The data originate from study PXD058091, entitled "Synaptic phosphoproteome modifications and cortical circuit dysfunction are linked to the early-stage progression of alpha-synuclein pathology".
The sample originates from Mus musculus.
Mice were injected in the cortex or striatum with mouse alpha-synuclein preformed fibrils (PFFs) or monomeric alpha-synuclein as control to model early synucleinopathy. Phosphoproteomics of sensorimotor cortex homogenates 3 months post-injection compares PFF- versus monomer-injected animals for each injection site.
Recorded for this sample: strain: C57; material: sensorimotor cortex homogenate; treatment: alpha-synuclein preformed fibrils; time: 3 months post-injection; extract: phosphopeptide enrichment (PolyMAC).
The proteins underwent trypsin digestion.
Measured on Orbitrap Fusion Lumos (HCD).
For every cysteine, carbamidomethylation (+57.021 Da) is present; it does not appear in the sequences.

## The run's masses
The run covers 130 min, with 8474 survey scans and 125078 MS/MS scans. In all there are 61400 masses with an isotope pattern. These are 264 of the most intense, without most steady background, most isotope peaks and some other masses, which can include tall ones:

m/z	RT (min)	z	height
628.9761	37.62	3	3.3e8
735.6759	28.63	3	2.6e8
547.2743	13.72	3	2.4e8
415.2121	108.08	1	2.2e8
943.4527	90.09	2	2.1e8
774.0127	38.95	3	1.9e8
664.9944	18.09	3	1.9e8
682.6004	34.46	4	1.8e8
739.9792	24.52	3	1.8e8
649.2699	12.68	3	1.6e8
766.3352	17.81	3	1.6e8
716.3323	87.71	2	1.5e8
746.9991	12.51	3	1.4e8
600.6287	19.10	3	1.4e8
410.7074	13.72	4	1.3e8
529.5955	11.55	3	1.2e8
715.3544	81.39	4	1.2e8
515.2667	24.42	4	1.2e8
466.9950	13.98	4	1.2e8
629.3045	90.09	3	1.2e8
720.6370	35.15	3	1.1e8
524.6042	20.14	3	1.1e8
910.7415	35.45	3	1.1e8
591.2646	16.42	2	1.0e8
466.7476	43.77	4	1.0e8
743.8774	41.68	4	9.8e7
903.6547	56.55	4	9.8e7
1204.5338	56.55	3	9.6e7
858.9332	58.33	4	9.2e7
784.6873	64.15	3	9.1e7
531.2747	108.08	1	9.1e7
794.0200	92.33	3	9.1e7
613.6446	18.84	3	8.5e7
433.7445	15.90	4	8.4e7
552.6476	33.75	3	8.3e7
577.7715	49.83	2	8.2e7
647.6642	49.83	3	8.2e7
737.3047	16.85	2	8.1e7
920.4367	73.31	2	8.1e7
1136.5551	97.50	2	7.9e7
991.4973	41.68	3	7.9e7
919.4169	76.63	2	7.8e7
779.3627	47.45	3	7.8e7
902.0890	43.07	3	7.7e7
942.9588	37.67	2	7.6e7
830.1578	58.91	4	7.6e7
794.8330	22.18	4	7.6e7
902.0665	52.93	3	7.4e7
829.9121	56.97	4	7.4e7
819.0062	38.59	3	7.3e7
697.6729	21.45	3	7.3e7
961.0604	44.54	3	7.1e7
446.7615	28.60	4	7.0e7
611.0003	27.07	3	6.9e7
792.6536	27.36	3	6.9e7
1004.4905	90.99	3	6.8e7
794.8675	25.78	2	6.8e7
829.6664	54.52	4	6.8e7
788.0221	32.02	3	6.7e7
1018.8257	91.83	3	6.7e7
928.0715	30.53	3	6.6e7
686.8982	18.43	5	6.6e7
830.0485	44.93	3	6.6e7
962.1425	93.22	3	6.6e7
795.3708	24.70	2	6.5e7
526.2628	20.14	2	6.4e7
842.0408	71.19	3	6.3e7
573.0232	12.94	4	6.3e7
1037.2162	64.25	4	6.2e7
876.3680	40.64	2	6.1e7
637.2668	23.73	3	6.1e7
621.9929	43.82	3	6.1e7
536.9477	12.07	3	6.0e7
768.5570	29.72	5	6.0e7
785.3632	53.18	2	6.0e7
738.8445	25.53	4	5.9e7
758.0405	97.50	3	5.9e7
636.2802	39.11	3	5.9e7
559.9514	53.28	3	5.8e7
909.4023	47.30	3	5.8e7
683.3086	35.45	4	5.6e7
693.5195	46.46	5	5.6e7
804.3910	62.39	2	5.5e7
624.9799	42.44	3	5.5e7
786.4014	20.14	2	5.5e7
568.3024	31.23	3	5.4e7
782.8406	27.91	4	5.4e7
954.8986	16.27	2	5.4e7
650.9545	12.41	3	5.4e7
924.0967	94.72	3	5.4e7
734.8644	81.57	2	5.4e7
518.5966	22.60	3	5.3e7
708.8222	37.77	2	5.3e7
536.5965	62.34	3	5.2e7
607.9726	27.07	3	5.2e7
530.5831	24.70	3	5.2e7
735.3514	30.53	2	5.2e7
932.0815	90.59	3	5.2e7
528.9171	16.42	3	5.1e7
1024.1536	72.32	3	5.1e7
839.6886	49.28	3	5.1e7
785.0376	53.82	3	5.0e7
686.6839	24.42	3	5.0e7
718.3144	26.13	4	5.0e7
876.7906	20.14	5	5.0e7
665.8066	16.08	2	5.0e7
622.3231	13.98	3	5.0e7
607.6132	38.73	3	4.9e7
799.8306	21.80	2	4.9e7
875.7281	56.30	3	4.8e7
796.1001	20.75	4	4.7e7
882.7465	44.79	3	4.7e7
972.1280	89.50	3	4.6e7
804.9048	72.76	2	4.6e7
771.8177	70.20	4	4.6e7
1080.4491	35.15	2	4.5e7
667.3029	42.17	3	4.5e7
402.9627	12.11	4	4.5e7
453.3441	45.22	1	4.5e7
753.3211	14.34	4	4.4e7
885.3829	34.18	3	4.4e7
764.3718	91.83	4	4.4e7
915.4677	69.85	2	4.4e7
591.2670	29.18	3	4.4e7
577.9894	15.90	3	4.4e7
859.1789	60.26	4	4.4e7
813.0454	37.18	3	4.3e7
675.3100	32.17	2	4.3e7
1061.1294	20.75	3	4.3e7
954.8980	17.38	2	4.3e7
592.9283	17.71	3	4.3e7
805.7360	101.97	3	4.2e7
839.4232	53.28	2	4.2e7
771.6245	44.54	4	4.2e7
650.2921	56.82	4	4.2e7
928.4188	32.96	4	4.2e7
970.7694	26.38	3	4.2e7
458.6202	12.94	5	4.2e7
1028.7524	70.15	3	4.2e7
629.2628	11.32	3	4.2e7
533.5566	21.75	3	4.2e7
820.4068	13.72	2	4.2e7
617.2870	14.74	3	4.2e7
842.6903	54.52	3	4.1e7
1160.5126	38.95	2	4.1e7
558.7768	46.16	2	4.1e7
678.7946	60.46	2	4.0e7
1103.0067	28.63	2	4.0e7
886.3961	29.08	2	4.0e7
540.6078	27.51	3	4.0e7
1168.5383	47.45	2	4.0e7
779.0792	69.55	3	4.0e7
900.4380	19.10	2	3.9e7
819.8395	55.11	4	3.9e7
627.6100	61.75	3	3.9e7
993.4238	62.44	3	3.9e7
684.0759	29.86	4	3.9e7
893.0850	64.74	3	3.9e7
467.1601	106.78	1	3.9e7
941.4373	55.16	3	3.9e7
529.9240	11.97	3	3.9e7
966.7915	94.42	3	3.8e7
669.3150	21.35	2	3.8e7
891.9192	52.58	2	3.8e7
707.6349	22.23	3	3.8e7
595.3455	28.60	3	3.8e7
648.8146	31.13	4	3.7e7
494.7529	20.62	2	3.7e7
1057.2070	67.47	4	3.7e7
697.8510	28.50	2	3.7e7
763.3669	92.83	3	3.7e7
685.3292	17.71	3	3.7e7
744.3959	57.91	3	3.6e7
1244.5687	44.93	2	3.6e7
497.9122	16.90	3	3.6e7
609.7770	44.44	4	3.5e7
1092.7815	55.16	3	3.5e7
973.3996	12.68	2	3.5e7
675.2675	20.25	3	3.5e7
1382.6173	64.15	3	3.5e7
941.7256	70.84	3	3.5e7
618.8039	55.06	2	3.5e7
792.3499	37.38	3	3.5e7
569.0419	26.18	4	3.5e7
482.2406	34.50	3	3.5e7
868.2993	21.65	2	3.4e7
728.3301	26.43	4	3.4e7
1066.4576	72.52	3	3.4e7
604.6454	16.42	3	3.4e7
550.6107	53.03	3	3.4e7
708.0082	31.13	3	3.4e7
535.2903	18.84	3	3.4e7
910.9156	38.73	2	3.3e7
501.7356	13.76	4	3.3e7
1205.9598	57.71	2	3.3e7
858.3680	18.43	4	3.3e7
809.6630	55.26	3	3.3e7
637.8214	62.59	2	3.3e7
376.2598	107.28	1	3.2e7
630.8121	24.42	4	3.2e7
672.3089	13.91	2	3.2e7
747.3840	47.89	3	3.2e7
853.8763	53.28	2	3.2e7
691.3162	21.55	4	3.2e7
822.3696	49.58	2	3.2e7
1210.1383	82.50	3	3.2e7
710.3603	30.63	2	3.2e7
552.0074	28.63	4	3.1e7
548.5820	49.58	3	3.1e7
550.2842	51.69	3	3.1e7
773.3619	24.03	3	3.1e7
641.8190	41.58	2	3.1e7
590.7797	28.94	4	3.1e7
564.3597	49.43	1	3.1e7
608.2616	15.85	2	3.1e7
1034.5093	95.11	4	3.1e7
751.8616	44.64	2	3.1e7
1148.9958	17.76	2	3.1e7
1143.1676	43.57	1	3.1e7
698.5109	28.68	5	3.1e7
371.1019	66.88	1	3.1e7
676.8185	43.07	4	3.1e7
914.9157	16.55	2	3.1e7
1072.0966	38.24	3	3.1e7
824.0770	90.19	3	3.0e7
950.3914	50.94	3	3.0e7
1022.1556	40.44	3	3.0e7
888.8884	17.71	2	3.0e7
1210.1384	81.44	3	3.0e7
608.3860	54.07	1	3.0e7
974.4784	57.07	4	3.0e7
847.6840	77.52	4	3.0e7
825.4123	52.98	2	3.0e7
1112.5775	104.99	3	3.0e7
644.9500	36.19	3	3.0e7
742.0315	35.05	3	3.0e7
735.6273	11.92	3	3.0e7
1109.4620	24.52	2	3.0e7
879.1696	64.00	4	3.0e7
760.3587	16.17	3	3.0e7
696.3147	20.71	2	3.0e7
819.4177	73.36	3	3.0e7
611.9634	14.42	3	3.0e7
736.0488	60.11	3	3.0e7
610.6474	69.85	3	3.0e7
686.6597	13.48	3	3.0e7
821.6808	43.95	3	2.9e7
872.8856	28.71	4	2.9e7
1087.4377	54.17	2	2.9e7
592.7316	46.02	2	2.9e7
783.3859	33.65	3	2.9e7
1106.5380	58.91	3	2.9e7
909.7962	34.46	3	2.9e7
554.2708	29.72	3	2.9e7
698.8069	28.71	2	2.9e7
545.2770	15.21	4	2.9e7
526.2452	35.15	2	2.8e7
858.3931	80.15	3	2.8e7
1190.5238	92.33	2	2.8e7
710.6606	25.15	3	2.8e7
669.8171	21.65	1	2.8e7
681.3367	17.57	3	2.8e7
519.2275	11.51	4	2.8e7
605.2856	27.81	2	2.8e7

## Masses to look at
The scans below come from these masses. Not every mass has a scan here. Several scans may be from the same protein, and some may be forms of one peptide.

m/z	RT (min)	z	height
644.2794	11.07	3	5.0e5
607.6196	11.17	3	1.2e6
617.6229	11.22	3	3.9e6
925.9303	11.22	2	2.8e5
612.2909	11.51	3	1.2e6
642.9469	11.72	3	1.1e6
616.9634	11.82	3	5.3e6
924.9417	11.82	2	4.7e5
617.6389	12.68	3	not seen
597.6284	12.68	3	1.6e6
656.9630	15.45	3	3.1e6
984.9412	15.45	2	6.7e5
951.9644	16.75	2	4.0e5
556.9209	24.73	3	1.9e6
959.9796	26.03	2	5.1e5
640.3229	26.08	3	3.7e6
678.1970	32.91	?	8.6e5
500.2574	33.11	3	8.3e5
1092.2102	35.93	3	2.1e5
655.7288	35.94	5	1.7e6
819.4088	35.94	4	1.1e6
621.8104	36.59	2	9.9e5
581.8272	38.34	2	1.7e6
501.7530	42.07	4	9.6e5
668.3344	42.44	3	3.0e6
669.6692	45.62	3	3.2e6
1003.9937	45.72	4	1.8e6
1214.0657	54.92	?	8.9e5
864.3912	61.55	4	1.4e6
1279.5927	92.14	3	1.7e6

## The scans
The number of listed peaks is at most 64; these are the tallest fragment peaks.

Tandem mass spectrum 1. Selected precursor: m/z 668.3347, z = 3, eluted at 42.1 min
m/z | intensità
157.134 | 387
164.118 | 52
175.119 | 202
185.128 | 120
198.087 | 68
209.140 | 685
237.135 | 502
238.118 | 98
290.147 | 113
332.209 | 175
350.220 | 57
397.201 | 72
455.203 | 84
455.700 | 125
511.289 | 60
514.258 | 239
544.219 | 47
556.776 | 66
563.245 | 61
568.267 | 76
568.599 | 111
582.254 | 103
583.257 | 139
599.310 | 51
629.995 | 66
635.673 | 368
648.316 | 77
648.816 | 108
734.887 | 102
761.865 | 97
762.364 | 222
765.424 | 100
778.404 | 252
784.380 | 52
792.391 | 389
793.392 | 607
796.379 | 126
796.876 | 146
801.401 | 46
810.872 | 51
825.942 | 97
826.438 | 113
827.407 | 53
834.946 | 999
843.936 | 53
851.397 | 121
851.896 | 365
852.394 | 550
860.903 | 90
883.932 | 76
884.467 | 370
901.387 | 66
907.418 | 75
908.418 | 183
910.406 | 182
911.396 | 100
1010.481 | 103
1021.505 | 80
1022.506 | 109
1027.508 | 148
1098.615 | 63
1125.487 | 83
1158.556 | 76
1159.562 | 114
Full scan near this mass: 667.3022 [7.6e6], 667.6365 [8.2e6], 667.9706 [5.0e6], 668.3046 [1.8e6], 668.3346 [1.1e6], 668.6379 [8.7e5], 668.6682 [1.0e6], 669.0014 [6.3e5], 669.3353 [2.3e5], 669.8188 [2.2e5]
Assignment: HVLSGTLGIPEHTYRS[+79.9663]R 70%; or HVLSGTLGIPEHT[+79.9663]YRSR 30%
The peaks do not settle the modification site.
Fragment annotation, assuming the first:
175.12: y1
209.14: a2
237.14: b2
332.21: b3-H2O
350.22: b3
514.26: y8-H3PO4^2
563.25: y8^2
599.31: y10-H3PO4^2
635.67: p-H3PO4^3
734.89: y13-H3PO4^2
765.42: b8
778.40: y14-H3PO4^2
834.95: y15-H3PO4^2
883.93: y15^2
1027.51: y8-H3PO4
1125.49: y8

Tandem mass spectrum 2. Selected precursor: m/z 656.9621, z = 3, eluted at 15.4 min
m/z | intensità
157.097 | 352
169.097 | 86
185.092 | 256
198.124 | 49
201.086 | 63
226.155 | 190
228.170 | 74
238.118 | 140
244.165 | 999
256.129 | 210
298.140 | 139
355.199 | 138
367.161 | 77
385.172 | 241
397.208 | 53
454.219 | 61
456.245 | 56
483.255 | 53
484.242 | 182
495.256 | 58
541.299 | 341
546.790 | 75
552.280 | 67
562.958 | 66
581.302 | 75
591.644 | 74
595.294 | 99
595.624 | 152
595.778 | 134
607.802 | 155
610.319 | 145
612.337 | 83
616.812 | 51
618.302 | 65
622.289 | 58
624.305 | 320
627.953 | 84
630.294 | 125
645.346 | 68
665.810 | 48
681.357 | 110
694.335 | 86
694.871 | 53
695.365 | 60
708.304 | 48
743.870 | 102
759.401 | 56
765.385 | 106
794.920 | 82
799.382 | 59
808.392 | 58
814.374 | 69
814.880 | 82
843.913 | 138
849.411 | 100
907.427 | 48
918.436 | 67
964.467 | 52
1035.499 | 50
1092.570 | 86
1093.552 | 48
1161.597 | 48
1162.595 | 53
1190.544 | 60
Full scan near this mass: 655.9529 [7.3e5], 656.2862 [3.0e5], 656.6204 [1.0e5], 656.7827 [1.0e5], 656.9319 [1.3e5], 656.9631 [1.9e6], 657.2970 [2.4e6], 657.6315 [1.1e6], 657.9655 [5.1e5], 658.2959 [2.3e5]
Assignment: SPAEVKS[+79.9663]PGEAKS[+79.9663]PAEPK 99%
Fragment annotation:
157.10: a2
169.10: PA internal
185.09: b2
201.09: AE internal
226.16: y2-H2O
228.17: VK internal
238.12: b3-H2O
244.17: y2
256.13: b3
298.14: PAE internal
355.20: y3-H2O
367.16: b4-H2O
385.17: b4
397.21: PAEV internal
454.22: y8^2
456.25: a5
483.26: PGEAK internal
484.24: b5
541.30: y5
546.79: y11-H3PO4^2
595.78: y11^2
610.32: y6-H3PO4
612.34: b6
622.29: b12-H2O^2
624.31: p-H3PO4^3
627.95: y17^3
630.29: y12-H3PO4^2
665.81: b13-H3PO4^2
681.36: b7-H3PO4
694.34: y13-H3PO4^2
708.30: y6
743.87: y14-H3PO4^2
808.39: y15-H3PO4^2
814.37: b16-H3PO4^2
814.88: b16-H3PO4^2 13C
843.91: y16-H3PO4^2
907.43: y8
964.47: b10-H3PO4
1035.50: b11-H3PO4
1092.57: y11-H3PO4
1190.54: y11

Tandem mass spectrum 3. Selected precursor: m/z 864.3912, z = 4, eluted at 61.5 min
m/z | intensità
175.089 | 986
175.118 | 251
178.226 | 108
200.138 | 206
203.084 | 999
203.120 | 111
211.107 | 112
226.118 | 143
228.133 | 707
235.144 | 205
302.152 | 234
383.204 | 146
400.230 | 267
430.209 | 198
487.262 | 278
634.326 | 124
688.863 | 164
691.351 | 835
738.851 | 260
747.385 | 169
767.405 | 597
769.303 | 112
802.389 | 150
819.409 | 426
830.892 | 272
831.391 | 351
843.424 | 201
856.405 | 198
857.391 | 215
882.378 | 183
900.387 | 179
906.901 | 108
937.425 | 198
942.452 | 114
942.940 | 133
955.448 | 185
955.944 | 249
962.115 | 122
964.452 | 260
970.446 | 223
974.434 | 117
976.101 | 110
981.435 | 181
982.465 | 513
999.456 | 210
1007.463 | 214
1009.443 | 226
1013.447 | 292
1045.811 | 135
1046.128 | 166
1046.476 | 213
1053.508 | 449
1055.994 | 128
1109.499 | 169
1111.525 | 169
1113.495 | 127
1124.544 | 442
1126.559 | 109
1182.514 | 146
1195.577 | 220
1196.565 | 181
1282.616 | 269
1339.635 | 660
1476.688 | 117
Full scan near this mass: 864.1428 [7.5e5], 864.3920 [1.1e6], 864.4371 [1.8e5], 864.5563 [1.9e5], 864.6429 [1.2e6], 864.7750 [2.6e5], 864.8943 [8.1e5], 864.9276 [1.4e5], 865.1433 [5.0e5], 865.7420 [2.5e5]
Assignment: not identified

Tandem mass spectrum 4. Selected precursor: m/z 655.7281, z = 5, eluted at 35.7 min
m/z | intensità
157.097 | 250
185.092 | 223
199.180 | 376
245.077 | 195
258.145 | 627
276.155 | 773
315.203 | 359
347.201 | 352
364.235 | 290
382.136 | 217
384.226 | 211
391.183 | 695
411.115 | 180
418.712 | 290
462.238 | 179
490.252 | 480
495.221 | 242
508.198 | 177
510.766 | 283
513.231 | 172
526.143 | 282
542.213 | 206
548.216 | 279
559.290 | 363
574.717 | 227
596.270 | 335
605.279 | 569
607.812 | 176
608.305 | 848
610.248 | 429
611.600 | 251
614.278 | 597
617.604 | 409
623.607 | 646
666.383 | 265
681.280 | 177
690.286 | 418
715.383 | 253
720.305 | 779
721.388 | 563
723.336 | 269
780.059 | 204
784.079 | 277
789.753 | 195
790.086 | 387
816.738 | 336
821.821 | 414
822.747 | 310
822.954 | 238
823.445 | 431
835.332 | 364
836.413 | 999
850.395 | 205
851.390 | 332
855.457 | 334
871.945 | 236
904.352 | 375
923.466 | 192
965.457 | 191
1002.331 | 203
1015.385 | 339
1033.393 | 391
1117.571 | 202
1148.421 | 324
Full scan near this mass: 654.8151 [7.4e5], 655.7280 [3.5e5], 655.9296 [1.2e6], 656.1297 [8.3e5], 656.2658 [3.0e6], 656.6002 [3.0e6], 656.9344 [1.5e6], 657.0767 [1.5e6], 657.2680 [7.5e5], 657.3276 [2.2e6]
Assignment: SPEAQTPVQEEAKHPTDIRPPEQVKS[+79.9663]PAK 90%
Fragment annotation:
157.10: a2
185.09: b2
315.20: y3
384.23: y4-H3PO4
495.22: b5-H2O
513.23: b5
596.27: b6-H2O
614.28: b6
715.38: y12^2
822.95: y15-H3PO4^2
871.95: y15^2

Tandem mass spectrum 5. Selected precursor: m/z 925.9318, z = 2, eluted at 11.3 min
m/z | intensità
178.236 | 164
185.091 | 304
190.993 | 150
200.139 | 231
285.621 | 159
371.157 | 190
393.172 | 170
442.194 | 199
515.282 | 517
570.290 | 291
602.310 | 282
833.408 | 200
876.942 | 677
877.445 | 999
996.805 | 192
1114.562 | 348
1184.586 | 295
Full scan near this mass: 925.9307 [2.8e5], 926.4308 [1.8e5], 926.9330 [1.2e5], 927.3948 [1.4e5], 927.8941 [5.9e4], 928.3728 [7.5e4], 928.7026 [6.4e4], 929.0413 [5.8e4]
Assignment: SPGEAKS[+79.9663]PSEAKSPAEAK 85%
Fragment annotation:
185.09: b2
200.14: y2-H2O
371.16: b4
442.19: b5
515.28: y5
570.29: b6
602.31: y6
876.94: p-H3PO4^2
877.45: p-H3PO4^2 13C
1114.56: y11

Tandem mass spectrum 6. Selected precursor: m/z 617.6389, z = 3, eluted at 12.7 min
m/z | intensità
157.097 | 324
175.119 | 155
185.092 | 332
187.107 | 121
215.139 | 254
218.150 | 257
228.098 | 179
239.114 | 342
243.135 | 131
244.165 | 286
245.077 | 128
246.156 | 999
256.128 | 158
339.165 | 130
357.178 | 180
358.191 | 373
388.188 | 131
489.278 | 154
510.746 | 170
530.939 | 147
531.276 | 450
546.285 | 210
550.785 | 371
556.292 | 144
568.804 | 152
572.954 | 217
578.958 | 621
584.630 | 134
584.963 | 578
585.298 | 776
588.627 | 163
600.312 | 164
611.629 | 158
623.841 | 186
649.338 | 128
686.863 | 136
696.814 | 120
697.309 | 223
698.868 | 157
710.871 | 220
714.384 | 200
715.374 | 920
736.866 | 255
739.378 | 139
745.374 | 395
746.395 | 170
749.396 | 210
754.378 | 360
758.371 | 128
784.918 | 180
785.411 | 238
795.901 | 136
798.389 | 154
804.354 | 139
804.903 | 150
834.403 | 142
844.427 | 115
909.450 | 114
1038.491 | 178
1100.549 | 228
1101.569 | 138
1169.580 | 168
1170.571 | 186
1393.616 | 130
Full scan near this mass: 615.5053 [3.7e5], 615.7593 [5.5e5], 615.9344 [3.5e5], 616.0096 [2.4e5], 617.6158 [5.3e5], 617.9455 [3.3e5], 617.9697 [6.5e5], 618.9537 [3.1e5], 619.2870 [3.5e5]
Assignment: SPATVKS[+79.9663]PGEAKSPSEAK 90%
Fragment annotation:
157.10: a2
185.09: b2
218.15: y2
256.13: b3
339.17: b4-H2O
357.18: b4
531.28: y5
550.79: y11^2
585.30: y12-H3PO4^2
588.63: y17^3
611.63: p-H2O^3
649.34: y13-H3PO4^2
698.87: y14-H3PO4^2
746.40: y7
749.40: y15-H3PO4^2
784.92: y16-H3PO4^2
798.39: y15^2
1100.55: y11
1169.58: y12-H3PO4

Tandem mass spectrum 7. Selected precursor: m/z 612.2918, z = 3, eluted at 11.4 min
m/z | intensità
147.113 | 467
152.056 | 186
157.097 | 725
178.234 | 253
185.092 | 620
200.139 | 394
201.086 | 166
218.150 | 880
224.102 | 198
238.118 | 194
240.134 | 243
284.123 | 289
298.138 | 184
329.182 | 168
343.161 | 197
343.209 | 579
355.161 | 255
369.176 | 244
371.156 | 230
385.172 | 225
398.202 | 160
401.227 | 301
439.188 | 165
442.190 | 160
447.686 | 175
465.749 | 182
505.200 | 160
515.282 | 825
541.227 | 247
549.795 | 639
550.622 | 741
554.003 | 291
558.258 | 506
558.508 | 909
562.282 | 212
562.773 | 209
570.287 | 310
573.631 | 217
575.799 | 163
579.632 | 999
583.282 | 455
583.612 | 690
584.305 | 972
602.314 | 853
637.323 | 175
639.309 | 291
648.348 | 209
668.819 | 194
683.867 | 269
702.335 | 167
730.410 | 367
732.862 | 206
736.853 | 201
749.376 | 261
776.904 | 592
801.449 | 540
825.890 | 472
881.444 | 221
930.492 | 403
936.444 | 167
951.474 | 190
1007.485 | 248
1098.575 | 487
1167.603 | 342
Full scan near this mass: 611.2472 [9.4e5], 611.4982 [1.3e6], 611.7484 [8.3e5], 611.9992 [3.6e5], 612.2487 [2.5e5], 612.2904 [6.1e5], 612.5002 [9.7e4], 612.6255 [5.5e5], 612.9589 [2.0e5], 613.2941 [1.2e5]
Assignment: SPGEAKS[+79.9663]PAEAKSPAEAK 99%
Fragment annotation:
147.11: y1
157.10: a2
185.09: b2
200.14: y2-H2O
201.09: EA internal
218.15: y2
224.10: b3-H2O
284.12: PGE internal
298.14: PAE internal
329.18: y3-H2O
343.16: a4
355.16: PGEA internal
369.18: PAEA internal
371.16: b4
385.17: SPAE internal
401.23: y8^2
442.19: b5
465.75: y9^2
515.28: y5
549.80: y11^2
570.29: b6
579.63: p-H3PO4^3
583.28: y17^3
583.61: y17^3 13C
584.31: y6-H2O
602.31: y6
639.31: b7-H3PO4
648.35: y13-H3PO4^2
683.87: y14-H3PO4^2
730.41: y7
732.86: y14^2
776.90: y16-H3PO4^2
801.45: y8
825.89: y16^2
930.49: y9
936.44: b10-H3PO4
1007.49: b11-H3PO4
1098.58: y11
1167.60: y12-H3PO4

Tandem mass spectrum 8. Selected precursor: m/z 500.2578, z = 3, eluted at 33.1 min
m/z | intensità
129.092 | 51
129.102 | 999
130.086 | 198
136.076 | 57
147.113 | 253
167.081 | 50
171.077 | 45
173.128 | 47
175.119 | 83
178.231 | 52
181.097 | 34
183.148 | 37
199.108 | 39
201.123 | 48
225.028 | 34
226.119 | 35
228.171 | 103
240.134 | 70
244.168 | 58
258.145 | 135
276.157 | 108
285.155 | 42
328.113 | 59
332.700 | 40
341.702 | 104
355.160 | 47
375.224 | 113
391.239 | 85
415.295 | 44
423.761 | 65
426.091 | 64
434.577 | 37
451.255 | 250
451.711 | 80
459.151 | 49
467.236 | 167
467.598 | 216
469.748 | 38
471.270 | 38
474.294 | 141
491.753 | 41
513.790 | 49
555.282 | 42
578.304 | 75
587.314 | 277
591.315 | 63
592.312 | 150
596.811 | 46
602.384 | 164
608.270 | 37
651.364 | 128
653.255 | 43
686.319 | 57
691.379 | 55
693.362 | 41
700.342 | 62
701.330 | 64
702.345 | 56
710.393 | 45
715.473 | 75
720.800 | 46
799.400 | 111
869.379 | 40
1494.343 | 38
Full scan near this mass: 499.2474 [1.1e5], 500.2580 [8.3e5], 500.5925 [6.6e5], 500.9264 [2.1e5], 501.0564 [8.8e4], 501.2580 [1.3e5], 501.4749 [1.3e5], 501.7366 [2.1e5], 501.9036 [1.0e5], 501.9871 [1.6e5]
Assignment: VKS[+79.9663]EEMIKVVEK 99%
Fragment annotation:
129.10: y1-H2O
130.09: y1-NH3
147.11: y1
228.17: b2
258.15: y2-H2O
276.16: y2
375.22: y3
423.76: y7^2
426.09: S[+79.9663]EE internal
467.24: y11^3
467.60: p-H3PO4^3
474.29: y4
513.79: b9-H3PO4^2
555.28: b5-H3PO4
587.31: y10-H3PO4^2
602.38: y5
651.36: y11-H3PO4^2
653.26: b5
686.32: b6-H3PO4
715.47: y6
799.40: b7-H3PO4

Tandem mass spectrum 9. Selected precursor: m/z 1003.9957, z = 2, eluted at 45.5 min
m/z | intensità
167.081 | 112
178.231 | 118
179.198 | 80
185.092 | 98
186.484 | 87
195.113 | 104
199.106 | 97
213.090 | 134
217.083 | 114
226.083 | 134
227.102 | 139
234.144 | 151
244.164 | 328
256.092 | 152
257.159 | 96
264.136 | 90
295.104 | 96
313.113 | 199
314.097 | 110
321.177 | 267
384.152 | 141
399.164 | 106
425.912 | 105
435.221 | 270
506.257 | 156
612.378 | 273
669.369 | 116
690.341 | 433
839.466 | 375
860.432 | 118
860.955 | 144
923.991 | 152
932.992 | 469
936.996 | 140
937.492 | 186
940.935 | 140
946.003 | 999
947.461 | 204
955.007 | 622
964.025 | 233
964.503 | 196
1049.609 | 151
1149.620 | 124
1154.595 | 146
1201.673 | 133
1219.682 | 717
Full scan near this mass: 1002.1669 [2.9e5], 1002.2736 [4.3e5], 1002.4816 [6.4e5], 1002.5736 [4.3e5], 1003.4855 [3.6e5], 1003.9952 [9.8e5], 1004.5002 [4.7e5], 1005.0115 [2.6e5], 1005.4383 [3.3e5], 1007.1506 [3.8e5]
Assignment: LGGPSASLRPLTS[+79.9663]PSANSSK 85%
Fragment annotation:
234.14: y2
321.18: y3
435.22: y4
506.26: y5
690.34: y7
839.47: b9
947.46: y19^2
955.01: p-H3PO4^2
1049.61: b11
1219.68: b13-H3PO4

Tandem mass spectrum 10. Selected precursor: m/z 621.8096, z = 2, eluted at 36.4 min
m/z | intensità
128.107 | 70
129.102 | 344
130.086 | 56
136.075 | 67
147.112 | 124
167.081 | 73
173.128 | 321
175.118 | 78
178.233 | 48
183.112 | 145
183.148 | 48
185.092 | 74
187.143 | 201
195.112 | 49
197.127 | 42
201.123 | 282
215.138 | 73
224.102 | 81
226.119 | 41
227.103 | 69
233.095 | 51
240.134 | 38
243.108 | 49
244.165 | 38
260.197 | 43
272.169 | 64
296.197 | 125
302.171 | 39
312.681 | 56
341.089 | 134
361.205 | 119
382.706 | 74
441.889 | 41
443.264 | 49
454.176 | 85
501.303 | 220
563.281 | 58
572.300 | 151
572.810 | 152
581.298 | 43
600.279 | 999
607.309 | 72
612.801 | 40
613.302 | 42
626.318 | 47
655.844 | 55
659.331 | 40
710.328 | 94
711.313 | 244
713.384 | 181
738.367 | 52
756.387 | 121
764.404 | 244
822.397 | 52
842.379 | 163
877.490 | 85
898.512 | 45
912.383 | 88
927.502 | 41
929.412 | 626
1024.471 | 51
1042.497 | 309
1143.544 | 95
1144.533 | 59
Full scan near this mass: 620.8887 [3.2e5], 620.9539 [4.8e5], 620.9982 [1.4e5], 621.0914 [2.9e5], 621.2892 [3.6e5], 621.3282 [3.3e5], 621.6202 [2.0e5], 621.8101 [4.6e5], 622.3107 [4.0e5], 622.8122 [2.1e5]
Assignment: VTLSNQPY[+79.9663]IK 99%
Fragment annotation:
129.10: y1-H2O
130.09: y1-NH3
136.08: imm. Y
147.11: y1
173.13: a2
183.11: b2-H2O
187.14: TL-CO internal
197.13: TL-H2O internal
201.12: b2
215.14: TL internal
226.12: QP internal
243.11: NQ internal
260.20: y2
296.20: b3-H2O
302.17: TLS internal
341.09: PY[+79.9663] internal
454.18: PY[+79.9663]I internal
600.28: y4
612.80: p-H2O^2
613.30: p-NH3^2
626.32: b6-NH3
711.31: y5-NH3
842.38: y6
912.38: y7-NH3
929.41: y7
1042.50: y8
1143.54: y9

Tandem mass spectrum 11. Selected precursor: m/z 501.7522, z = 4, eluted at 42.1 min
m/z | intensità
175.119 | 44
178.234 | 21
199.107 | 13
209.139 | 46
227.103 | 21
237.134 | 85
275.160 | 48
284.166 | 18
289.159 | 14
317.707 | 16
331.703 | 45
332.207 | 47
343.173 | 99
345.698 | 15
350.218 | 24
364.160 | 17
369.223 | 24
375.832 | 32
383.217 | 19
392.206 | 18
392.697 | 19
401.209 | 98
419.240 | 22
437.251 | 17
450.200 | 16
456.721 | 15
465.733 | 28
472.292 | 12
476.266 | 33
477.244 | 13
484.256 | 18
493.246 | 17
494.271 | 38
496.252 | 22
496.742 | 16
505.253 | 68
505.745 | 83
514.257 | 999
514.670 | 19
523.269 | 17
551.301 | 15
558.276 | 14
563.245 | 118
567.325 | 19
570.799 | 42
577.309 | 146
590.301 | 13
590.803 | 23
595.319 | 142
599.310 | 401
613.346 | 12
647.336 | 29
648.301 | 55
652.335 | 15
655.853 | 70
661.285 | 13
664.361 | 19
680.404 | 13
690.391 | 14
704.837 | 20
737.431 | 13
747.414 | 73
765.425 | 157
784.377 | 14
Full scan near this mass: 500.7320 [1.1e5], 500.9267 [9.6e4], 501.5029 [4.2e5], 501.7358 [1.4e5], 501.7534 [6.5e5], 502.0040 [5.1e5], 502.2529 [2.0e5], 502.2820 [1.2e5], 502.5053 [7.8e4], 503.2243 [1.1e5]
Assignment: HVLSGTLGIPEHTYRS[+79.9663]R as its M+1 isotope 80%; or HVLSGTLGIPEHT[+79.9663]YRSR as its M+1 isotope 20%
The peaks do not settle the modification site.
Fragment annotation, assuming the first:
175.12: y1
199.11: PE-CO internal
209.14: a2
227.10: PE internal
237.13: b2
289.16: b6-H2O^2
332.21: b3-H2O
345.70: b7-H2O^2
350.22: b3
364.16: PEH internal
375.83: y8^3
383.22: b8^2
401.21: y6-H3PO4^2
419.24: b4-H2O
437.25: b4
450.20: y6^2
465.73: y7-H3PO4^2
476.27: b5-H2O
477.24: IPEH internal
494.27: b5
514.26: y8-H3PO4^2
558.28: HTYR internal
563.25: y8^2
567.33: a6
570.80: y9-H3PO4^2
577.31: b6-H2O
595.32: b6
599.31: y10-H3PO4^2
648.30: y10^2
655.85: y11-H3PO4^2
661.29: y4
690.39: b7-H2O
704.84: y11^2
737.43: a8
747.41: b8-H2O
765.43: b8
784.38: PEHTYR internal

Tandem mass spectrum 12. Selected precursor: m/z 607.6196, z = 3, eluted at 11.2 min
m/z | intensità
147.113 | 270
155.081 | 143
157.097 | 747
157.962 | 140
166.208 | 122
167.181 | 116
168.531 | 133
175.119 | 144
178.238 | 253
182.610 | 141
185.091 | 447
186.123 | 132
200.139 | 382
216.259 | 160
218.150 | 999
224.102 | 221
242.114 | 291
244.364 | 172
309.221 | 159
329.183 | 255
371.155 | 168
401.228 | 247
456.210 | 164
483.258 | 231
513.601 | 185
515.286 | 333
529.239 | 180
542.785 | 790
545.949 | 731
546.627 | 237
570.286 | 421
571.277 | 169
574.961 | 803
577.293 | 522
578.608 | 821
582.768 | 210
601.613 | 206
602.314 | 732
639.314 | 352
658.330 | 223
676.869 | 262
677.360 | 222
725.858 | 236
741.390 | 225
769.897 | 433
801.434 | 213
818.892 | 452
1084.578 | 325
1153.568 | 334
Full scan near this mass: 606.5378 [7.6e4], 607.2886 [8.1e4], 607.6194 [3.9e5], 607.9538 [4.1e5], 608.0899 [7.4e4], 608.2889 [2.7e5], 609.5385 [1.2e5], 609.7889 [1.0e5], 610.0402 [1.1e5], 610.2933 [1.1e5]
Assignment: SPGEAKS[+79.9663]PGEAKSPAEAK 99%
Fragment annotation:
147.11: y1
155.08: PG internal
157.10: a2
185.09: b2
200.14: y2-H2O
218.15: y2
224.10: b3-H2O
242.11: b3
329.18: y3-H2O
371.16: b4
401.23: y8^2
483.26: PGEAK internal
515.29: y5
542.79: y11^2
570.29: b6
574.96: p-H3PO4^3
577.29: y12-H3PO4^2
578.61: y17^3
601.61: p-H2O^3
602.31: y6
639.31: b7-H3PO4
676.87: y14-H3PO4^2
725.86: y14^2
741.39: y15-H3PO4^2
769.90: y16-H3PO4^2
801.43: y8
818.89: y16^2
1084.58: y11
1153.57: y12-H3PO4

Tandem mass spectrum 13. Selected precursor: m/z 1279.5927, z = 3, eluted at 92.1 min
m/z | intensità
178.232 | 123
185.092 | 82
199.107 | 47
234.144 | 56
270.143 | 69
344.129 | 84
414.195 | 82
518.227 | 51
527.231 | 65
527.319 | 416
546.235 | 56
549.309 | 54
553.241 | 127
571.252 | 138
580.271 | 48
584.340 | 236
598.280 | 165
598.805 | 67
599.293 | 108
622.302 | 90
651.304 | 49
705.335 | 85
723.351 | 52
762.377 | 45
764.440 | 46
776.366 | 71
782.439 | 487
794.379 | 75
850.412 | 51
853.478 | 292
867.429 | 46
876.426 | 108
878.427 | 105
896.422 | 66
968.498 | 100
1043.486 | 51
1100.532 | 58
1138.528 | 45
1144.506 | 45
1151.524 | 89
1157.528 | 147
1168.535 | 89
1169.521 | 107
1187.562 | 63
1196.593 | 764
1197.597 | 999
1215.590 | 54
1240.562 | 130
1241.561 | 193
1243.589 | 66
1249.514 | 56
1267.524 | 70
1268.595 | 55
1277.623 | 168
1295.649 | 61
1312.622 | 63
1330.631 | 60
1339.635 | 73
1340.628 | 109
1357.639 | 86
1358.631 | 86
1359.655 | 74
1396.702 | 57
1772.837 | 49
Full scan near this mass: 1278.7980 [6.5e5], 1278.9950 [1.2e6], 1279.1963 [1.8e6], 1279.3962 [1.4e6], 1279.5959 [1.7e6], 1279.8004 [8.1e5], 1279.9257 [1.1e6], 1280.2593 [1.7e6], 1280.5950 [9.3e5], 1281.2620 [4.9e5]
Assignment: TSPSSFPS[+79.9663]PSTQPPGPSWTATFDTVPMDAPTGPPVSK 20%; or TSPSSFPSPSTQPPGPSWTAT[+79.9663]FDTVPMDAPTGPPVSK 15%; or TSPSSFPSPSTQPPGPS[+79.9663]WTATFDTVPMDAPTGPPVSK 15%; or TS[+79.9663]PSSFPSPSTQPPGPSWTATFDTVPMDAPTGPPVSK 10%
The peaks do not settle the modification site.
Fragment annotation, assuming the first:
234.14: y2
270.14: APT internal
344.13: PMD internal
414.20: PSTQ internal
527.32: y5
584.34: y6
598.81: y12^2
782.44: y8
853.48: y9
968.50: y10
1196.59: y12
1197.60: y12 13C
1268.60: y25-NH3^2
1295.65: y13
1396.70: y14

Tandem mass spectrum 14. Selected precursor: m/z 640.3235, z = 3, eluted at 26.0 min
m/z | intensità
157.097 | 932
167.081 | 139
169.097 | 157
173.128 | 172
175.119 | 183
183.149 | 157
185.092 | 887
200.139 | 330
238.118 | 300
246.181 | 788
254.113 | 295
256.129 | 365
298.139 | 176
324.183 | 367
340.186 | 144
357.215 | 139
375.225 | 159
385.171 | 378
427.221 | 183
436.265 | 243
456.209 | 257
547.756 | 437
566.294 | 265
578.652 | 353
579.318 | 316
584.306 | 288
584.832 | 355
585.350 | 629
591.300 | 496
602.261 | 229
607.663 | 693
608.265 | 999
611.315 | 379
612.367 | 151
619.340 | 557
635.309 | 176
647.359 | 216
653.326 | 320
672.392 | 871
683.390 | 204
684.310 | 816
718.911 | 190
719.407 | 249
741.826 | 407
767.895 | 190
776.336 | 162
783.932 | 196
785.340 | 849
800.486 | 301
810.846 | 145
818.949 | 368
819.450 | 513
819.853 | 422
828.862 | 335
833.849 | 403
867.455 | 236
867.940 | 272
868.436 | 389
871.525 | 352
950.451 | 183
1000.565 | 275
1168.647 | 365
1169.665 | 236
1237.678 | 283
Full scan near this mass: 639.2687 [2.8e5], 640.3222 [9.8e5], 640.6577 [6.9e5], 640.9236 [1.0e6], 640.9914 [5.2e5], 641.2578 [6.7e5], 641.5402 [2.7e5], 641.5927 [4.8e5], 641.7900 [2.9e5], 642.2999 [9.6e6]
Assignment: SPAEAKS[+79.9663]PAEAKSPIEVK 99%
Fragment annotation:
157.10: a2
167.08: b2-H2O
169.10: PA internal
185.09: b2
200.14: AK internal
238.12: b3-H2O
246.18: y2
256.13: b3
298.14: PAE internal
340.19: PIE internal
357.22: y3-H2O
375.23: y3
385.17: b4
427.22: SPIE internal
436.27: y8^2
456.21: b5
566.29: b6-H2O
584.31: b6
584.83: y11^2
607.66: p-H3PO4^3
611.32: y17^3
619.34: y12-H3PO4^2
653.33: b7-H3PO4
672.39: y6
683.39: y13-H3PO4^2
718.91: y14-H3PO4^2
719.41: y14-H3PO4^2 13C
767.90: y14^2
800.49: y7
818.95: y16-H3PO4^2
819.45: y16-H3PO4^2 13C
867.94: y16^2
868.44: y16^2 13C
871.53: y8
950.45: b10-H3PO4
1000.57: y9
1168.65: y11
1237.68: y12-H3PO4

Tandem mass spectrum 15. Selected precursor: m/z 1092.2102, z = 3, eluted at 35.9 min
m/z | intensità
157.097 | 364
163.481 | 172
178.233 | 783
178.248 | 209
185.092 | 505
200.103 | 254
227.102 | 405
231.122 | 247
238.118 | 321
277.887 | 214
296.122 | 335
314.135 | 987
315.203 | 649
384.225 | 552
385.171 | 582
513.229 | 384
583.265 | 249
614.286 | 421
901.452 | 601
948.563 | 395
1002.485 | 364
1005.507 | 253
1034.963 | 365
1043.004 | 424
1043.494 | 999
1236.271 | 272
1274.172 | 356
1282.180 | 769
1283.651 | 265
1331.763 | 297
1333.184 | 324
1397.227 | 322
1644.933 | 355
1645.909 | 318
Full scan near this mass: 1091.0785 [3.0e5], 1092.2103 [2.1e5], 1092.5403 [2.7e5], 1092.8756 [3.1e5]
The same neutral mass as scan 4, at another charge and at about the same time. The peaks in common include scan 4's b2, b5, b6 and y3.
Assignment: SPEAQTPVQEEAKHPTDIRPPEQVKS[+79.9663]PAK 90%
Fragment annotation:
157.10: a2
185.09: b2
200.10: AQ internal
227.10: PE internal
296.12: b3-H2O
314.14: b3
315.20: y3
384.23: y4-H3PO4
385.17: b4
513.23: b5
614.29: b6
1282.18: y23-H3PO4^2
1283.65: b23^2
1331.76: y12-H3PO4
1333.18: b24^2
1397.23: b25^2
1644.93: y15-H3PO4

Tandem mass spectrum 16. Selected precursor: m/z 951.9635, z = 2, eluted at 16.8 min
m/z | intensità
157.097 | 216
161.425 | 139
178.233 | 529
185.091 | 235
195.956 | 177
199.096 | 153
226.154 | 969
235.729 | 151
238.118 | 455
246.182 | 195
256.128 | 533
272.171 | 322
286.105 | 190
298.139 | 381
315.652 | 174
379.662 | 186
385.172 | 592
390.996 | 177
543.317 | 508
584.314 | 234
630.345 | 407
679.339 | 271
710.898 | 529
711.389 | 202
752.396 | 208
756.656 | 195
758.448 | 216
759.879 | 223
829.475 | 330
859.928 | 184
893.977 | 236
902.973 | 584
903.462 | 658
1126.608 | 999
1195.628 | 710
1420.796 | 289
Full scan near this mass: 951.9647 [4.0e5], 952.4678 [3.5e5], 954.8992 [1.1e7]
Assignment: SPAEPKS[+79.9663]PAEAKSPAEVK 99%
Fragment annotation:
157.10: a2
185.09: b2
226.15: PK internal
238.12: b3-H2O
246.18: y2
256.13: b3
298.14: PAE internal
385.17: b4
543.32: y5
630.35: y6
679.34: b7-H3PO4
710.90: y14-H3PO4^2
758.45: y7
759.88: y14^2
829.48: y8
859.93: y16^2
902.97: p-H3PO4^2
1126.61: y11
1195.63: y12-H3PO4
1420.80: y14-H3PO4

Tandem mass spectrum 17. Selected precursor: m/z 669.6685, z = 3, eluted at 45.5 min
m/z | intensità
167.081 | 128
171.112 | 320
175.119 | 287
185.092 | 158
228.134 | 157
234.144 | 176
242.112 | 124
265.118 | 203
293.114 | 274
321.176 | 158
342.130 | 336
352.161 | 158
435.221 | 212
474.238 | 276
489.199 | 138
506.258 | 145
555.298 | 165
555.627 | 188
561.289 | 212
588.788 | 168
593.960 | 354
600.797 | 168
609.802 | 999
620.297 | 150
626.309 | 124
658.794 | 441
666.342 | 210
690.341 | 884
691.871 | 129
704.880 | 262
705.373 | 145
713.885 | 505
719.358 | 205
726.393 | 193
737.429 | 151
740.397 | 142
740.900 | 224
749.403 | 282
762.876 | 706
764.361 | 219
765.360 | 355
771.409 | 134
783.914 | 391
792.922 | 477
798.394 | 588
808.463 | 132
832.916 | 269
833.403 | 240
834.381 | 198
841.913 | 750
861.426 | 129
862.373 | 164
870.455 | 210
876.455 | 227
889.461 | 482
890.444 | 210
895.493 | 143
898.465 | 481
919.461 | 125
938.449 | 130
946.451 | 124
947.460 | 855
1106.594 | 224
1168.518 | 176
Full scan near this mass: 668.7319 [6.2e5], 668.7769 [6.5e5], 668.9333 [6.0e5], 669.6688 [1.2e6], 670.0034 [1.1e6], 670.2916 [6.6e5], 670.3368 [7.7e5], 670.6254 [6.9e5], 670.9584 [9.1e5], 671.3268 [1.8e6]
Same neutral mass as scan 9, in a different charge state and at about the same time. The peaks in common include that scan's y2, y3, y4, y5, y7 and y19^2.
Assignment: LGGPSASLRPLTS[+79.9663]PSANSSK 80%; or LGGPSASLRPLT[+79.9663]SPSANSSK 15%
The peaks do not settle the modification site.
Fragment annotation, assuming the first:
167.08: PS-H2O internal
171.11: b2
185.09: PS internal
228.13: b3
234.14: y2
242.11: GPS internal
321.18: y3
435.22: y4
506.26: y5
593.96: y17^3
690.34: y7
713.89: y14-H3PO4^2
719.36: y13^2
749.40: y15-H3PO4^2
762.88: y14^2
792.92: y16-H3PO4^2
798.39: y15^2
832.92: y16-H2O^2
833.40: y16-NH3^2
841.91: y16^2
890.44: y17^2
898.47: y19-H3PO4^2
938.45: y19-H2O^2
947.46: y19^2
1168.52: y11

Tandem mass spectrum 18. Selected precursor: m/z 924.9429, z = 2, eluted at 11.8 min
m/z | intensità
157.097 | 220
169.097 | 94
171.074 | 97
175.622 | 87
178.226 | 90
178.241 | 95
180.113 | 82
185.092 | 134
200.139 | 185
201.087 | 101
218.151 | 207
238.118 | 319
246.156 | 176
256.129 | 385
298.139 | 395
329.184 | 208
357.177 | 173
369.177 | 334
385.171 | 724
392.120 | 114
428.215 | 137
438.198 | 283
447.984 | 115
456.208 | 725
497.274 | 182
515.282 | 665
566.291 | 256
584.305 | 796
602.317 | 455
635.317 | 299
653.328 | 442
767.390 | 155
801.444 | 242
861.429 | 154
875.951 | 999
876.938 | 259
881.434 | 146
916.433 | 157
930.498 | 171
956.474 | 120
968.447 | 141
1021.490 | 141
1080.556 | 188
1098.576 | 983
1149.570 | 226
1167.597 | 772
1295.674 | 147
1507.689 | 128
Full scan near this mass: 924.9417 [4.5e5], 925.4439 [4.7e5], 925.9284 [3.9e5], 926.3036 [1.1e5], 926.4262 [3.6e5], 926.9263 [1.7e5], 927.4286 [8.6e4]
Assignment: SPAEAKS[+79.9663]PAEAKSPAEAK 99%
Fragment annotation:
157.10: a2
169.10: PA internal
185.09: b2
200.14: y2-H2O
201.09: AE internal
218.15: y2
238.12: b3-H2O
256.13: b3
298.14: PAE internal
329.18: y3-H2O
357.18: a4
369.18: PAEA internal
385.17: b4
428.22: a5
438.20: b5-H2O
456.21: b5
497.27: y5-H2O
515.28: y5
566.29: b6-H2O
584.31: b6
602.32: y6
653.33: b7-H3PO4
767.39: b16-H3PO4^2
801.44: y8
875.95: p-H3PO4^2
881.43: y17^2
916.43: p-NH3^2
930.50: y9
1021.49: b11-H3PO4
1080.56: y11-H2O
1098.58: y11
1167.60: y12-H3PO4

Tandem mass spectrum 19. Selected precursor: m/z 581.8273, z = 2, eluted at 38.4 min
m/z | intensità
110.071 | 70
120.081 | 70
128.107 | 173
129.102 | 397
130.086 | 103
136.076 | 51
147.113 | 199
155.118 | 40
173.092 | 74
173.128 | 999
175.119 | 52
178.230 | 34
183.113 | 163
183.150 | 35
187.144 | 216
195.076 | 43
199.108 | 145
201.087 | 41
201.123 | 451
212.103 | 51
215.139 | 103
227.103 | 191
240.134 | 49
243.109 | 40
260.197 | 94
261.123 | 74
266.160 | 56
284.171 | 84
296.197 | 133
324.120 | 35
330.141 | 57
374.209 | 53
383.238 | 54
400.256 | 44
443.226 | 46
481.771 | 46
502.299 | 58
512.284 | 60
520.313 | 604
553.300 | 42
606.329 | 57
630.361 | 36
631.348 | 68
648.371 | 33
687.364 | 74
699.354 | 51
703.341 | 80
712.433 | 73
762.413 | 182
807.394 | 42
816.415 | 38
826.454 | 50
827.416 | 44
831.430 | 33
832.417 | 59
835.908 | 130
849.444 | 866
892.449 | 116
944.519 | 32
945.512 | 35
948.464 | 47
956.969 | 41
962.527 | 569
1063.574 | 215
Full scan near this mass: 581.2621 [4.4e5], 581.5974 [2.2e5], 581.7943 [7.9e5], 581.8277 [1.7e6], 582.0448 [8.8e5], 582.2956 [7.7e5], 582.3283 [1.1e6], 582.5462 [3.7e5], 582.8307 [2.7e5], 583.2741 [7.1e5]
Relative to scan 10, the neutral mass is about 79.96 Da lighter. The peaks in common include that scan's b2, y1 and y2. Moved by the same mass: scan 10's y4 to 520.31, y6 to 762.41, y7 to 849.44, y8 to 962.53, y9 to 1063.57.
Assignment: VTLSNQPYIK 99%
Fragment annotation:
129.10: y1-H2O
130.09: y1-NH3
136.08: imm. Y
147.11: y1
173.13: a2
183.11: b2-H2O
187.14: TL-CO internal
201.12: b2
215.14: TL internal
243.11: NQ internal
260.20: y2
261.12: PY internal
296.20: b3-H2O
330.14: SNQ internal
374.21: PYI internal
443.23: LSNQ internal
481.77: y8^2
502.30: y4-H2O
520.31: y4
631.35: y5-NH3
648.37: y5
762.41: y6
831.43: y7-H2O
832.42: y7-NH3
849.44: y7
944.52: y8-H2O
945.51: y8-NH3
962.53: y8
1063.57: y9

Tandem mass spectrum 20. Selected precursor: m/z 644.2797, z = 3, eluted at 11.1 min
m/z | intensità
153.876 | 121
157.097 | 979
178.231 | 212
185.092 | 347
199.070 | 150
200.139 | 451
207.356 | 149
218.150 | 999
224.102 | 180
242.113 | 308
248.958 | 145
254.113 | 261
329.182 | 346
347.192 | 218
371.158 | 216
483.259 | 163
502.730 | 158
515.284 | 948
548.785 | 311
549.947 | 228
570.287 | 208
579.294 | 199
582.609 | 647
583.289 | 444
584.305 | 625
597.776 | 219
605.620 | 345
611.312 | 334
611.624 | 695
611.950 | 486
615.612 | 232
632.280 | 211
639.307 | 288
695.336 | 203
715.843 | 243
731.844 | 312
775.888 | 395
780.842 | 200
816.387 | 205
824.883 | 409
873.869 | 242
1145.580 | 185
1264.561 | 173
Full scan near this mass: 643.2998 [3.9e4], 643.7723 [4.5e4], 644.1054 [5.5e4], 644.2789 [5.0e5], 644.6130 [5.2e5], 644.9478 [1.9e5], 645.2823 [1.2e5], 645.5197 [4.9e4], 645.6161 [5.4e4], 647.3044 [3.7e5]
Against scan 5, the neutral mass is about 79.97 Da heavier. Shared peaks include scan 5's b2, b4, b6 and y5.
Assignment: SPGEAKS[+79.9663]PSEAKS[+79.9663]PAEAK 98%
Fragment annotation:
157.10: a2
185.09: b2
200.14: y2-H2O
218.15: y2
224.10: b3-H2O
242.11: b3
329.18: y3-H2O
347.19: y3
371.16: b4
483.26: PGEAK internal
515.28: y5
548.79: y11-H3PO4^2
570.29: b6
584.31: y6-H3PO4
597.78: y11^2
611.62: p-H3PO4^3
632.28: y12-H3PO4^2
639.31: b7-H3PO4
731.84: y14-H3PO4^2
780.84: y14^2
824.88: y16-H3PO4^2
873.87: y16^2

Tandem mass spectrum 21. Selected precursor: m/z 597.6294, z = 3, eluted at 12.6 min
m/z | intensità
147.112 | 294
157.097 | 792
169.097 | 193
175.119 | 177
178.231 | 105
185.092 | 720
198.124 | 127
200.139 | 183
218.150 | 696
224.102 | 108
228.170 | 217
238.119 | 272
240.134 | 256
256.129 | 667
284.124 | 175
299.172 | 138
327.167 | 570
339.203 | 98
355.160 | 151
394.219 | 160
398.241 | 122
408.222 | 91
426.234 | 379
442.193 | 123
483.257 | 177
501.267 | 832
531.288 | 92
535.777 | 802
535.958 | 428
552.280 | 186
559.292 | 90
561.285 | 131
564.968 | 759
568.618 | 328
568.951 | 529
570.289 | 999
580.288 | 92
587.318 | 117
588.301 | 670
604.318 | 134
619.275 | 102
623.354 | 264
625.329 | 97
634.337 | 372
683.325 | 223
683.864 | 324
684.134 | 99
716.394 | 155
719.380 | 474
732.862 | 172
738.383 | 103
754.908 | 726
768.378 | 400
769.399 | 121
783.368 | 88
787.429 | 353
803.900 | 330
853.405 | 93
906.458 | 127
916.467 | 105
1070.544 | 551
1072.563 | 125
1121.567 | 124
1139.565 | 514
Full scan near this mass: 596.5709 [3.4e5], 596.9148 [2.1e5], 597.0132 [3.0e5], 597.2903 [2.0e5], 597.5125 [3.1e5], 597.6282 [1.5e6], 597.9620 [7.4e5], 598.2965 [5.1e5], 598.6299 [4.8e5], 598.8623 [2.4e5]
Assignment: SPAAVKS[+79.9663]PGEAKSPGEAK 99%
Fragment annotation:
147.11: y1
157.10: a2
169.10: PA internal
185.09: b2
200.14: y2-H2O
218.15: y2
228.17: VK internal
238.12: b3-H2O
240.13: PAA internal
256.13: b3
284.12: PGE internal
299.17: a4
327.17: b4
339.20: PAAV internal
355.16: PGEA internal
394.22: y8^2
398.24: a5
408.22: b5-H2O
426.23: b5
483.26: y5-H2O
501.27: y5
535.78: y11^2
564.97: p-H3PO4^3
568.62: y17^3
568.95: y17^3 13C
570.29: y6-H2O
588.30: y6
619.28: y12^2
623.35: b7-H3PO4
634.34: y13-H3PO4^2
683.33: y13^2
683.86: y14-H3PO4^2
716.39: y7
732.86: y14^2
738.38: b16-H3PO4^2
754.91: y16-H3PO4^2
768.38: y15^2
787.43: y8
803.90: y16^2
906.46: b10-H3PO4
916.47: y9
1070.54: y11
1139.57: y12-H3PO4

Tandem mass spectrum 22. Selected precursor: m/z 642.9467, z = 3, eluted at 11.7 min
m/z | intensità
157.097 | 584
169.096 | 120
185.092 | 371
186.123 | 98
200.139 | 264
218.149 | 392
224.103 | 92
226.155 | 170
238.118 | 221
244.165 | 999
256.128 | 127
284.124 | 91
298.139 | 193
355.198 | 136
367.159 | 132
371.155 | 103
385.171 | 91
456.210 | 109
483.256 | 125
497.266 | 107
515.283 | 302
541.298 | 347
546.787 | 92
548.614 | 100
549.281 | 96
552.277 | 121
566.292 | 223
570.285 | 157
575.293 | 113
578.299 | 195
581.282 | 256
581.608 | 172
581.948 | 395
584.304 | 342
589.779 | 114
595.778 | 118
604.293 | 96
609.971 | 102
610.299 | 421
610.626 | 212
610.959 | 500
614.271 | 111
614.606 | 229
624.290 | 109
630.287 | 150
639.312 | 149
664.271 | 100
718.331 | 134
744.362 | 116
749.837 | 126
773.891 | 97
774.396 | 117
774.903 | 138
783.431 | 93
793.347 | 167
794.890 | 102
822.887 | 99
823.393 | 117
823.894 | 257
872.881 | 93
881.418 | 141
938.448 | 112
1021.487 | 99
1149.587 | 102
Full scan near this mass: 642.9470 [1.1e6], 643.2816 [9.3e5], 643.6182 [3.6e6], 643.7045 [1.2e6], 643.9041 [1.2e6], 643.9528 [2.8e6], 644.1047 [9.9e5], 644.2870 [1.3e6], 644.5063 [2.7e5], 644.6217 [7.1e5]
Assignment: SPGEAKS[+79.9663]PGEAKS[+79.9663]PAEPK 90%
Fragment annotation:
157.10: a2
185.09: b2
224.10: b3-H2O
226.16: y2-H2O
244.17: y2
284.12: PGE internal
298.14: PAE internal
355.20: y3-H2O
371.16: b4
483.26: PGEAK internal
541.30: y5
546.79: y11-H3PO4^2
552.28: b6-H2O
570.29: b6
595.78: y11^2
630.29: y12-H3PO4^2
639.31: b7-H3PO4
793.35: b16-H3PO4^2
822.89: y16-H3PO4^2
823.39: y16-H3PO4^2 13C

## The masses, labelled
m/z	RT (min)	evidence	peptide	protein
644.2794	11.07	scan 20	SPGEAKS[+79.9663]PSEAKS[+79.9663]PAEAK	Nefh
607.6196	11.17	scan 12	SPGEAKS[+79.9663]PGEAKSPAEAK	Nefh
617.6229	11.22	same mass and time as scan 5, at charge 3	SPGEAKS[+79.9663]PSEAKSPAEAK	Nefh
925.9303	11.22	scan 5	SPGEAKS[+79.9663]PSEAKSPAEAK	Nefh
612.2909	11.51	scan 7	SPGEAKS[+79.9663]PAEAKSPAEAK	Nefh
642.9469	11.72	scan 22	SPGEAKS[+79.9663]PGEAKS[+79.9663]PAEPK	Nefh
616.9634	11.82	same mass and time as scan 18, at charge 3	SPAEAKS[+79.9663]PAEAKSPAEAK	Nefh
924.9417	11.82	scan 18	SPAEAKS[+79.9663]PAEAKSPAEAK	Nefh
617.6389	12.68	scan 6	SPATVKS[+79.9663]PGEAKSPSEAK	Nefh
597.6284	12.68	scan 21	SPAAVKS[+79.9663]PGEAKSPGEAK	Nefh
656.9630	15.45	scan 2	SPAEVKS[+79.9663]PGEAKS[+79.9663]PAEPK	Nefh
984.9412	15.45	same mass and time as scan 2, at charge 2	SPAEVKS[+79.9663]PGEAKS[+79.9663]PAEPK	Nefh
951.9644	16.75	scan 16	SPAEPKS[+79.9663]PAEAKSPAEVK	Nefh
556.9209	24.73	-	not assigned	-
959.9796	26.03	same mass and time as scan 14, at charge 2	SPAEAKS[+79.9663]PAEAKSPIEVK	Nefh
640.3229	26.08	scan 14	SPAEAKS[+79.9663]PAEAKSPIEVK	Nefh
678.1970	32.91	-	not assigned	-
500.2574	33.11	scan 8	VKS[+79.9663]EEMIKVVEK	Nefh
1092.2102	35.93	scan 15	SPEAQTPVQEEAKHPTDIRPPEQVKS[+79.9663]PAK	Nefh
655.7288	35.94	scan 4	SPEAQTPVQEEAKHPTDIRPPEQVKS[+79.9663]PAK	Nefh
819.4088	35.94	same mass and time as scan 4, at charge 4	SPEAQTPVQEEAKHPTDIRPPEQVKS[+79.9663]PAK	Nefh
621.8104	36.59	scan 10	VTLSNQPY[+79.9663]IK	Thy1
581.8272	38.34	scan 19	VTLSNQPYIK	Thy1
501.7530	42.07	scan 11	HVLSGTLGIPEHTYRS[+79.9663]R as its M+1 isotope (site uncertain)	Thy1
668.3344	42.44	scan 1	HVLSGTLGIPEHTYRS[+79.9663]R (site uncertain)	Thy1
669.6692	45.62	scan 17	LGGPSASLRPLTS[+79.9663]PSANSSK (site uncertain)	Aspscr1
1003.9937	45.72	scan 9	LGGPSASLRPLTS[+79.9663]PSANSSK	Aspscr1
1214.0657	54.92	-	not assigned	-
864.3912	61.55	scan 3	not assigned	-
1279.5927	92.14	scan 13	TSPSSFPS[+79.9663]PSTQPPGPSWTATFDTVPMDAPTGPPVSK (only a guess)	Ppp6r1, if the peptide is right

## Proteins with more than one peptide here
- Scans 1, 10, 11 and 19: 2 peptides of Thy-1 membrane glycoprotein (Thy1, P01831). These scans cover residues 62-88 of its 162 residues.
- Scans 2, 4, 5, 6, 7, 8, 12, 14, 15, 16, 18, 20, 21 and 22: 12 peptides of Neurofilament heavy polypeptide (Nefh, P19246). These scans cover residues 436-447, 523-540, 547-564, 583-618, 673-702, 733-768 and 834-862 of its 1090 residues.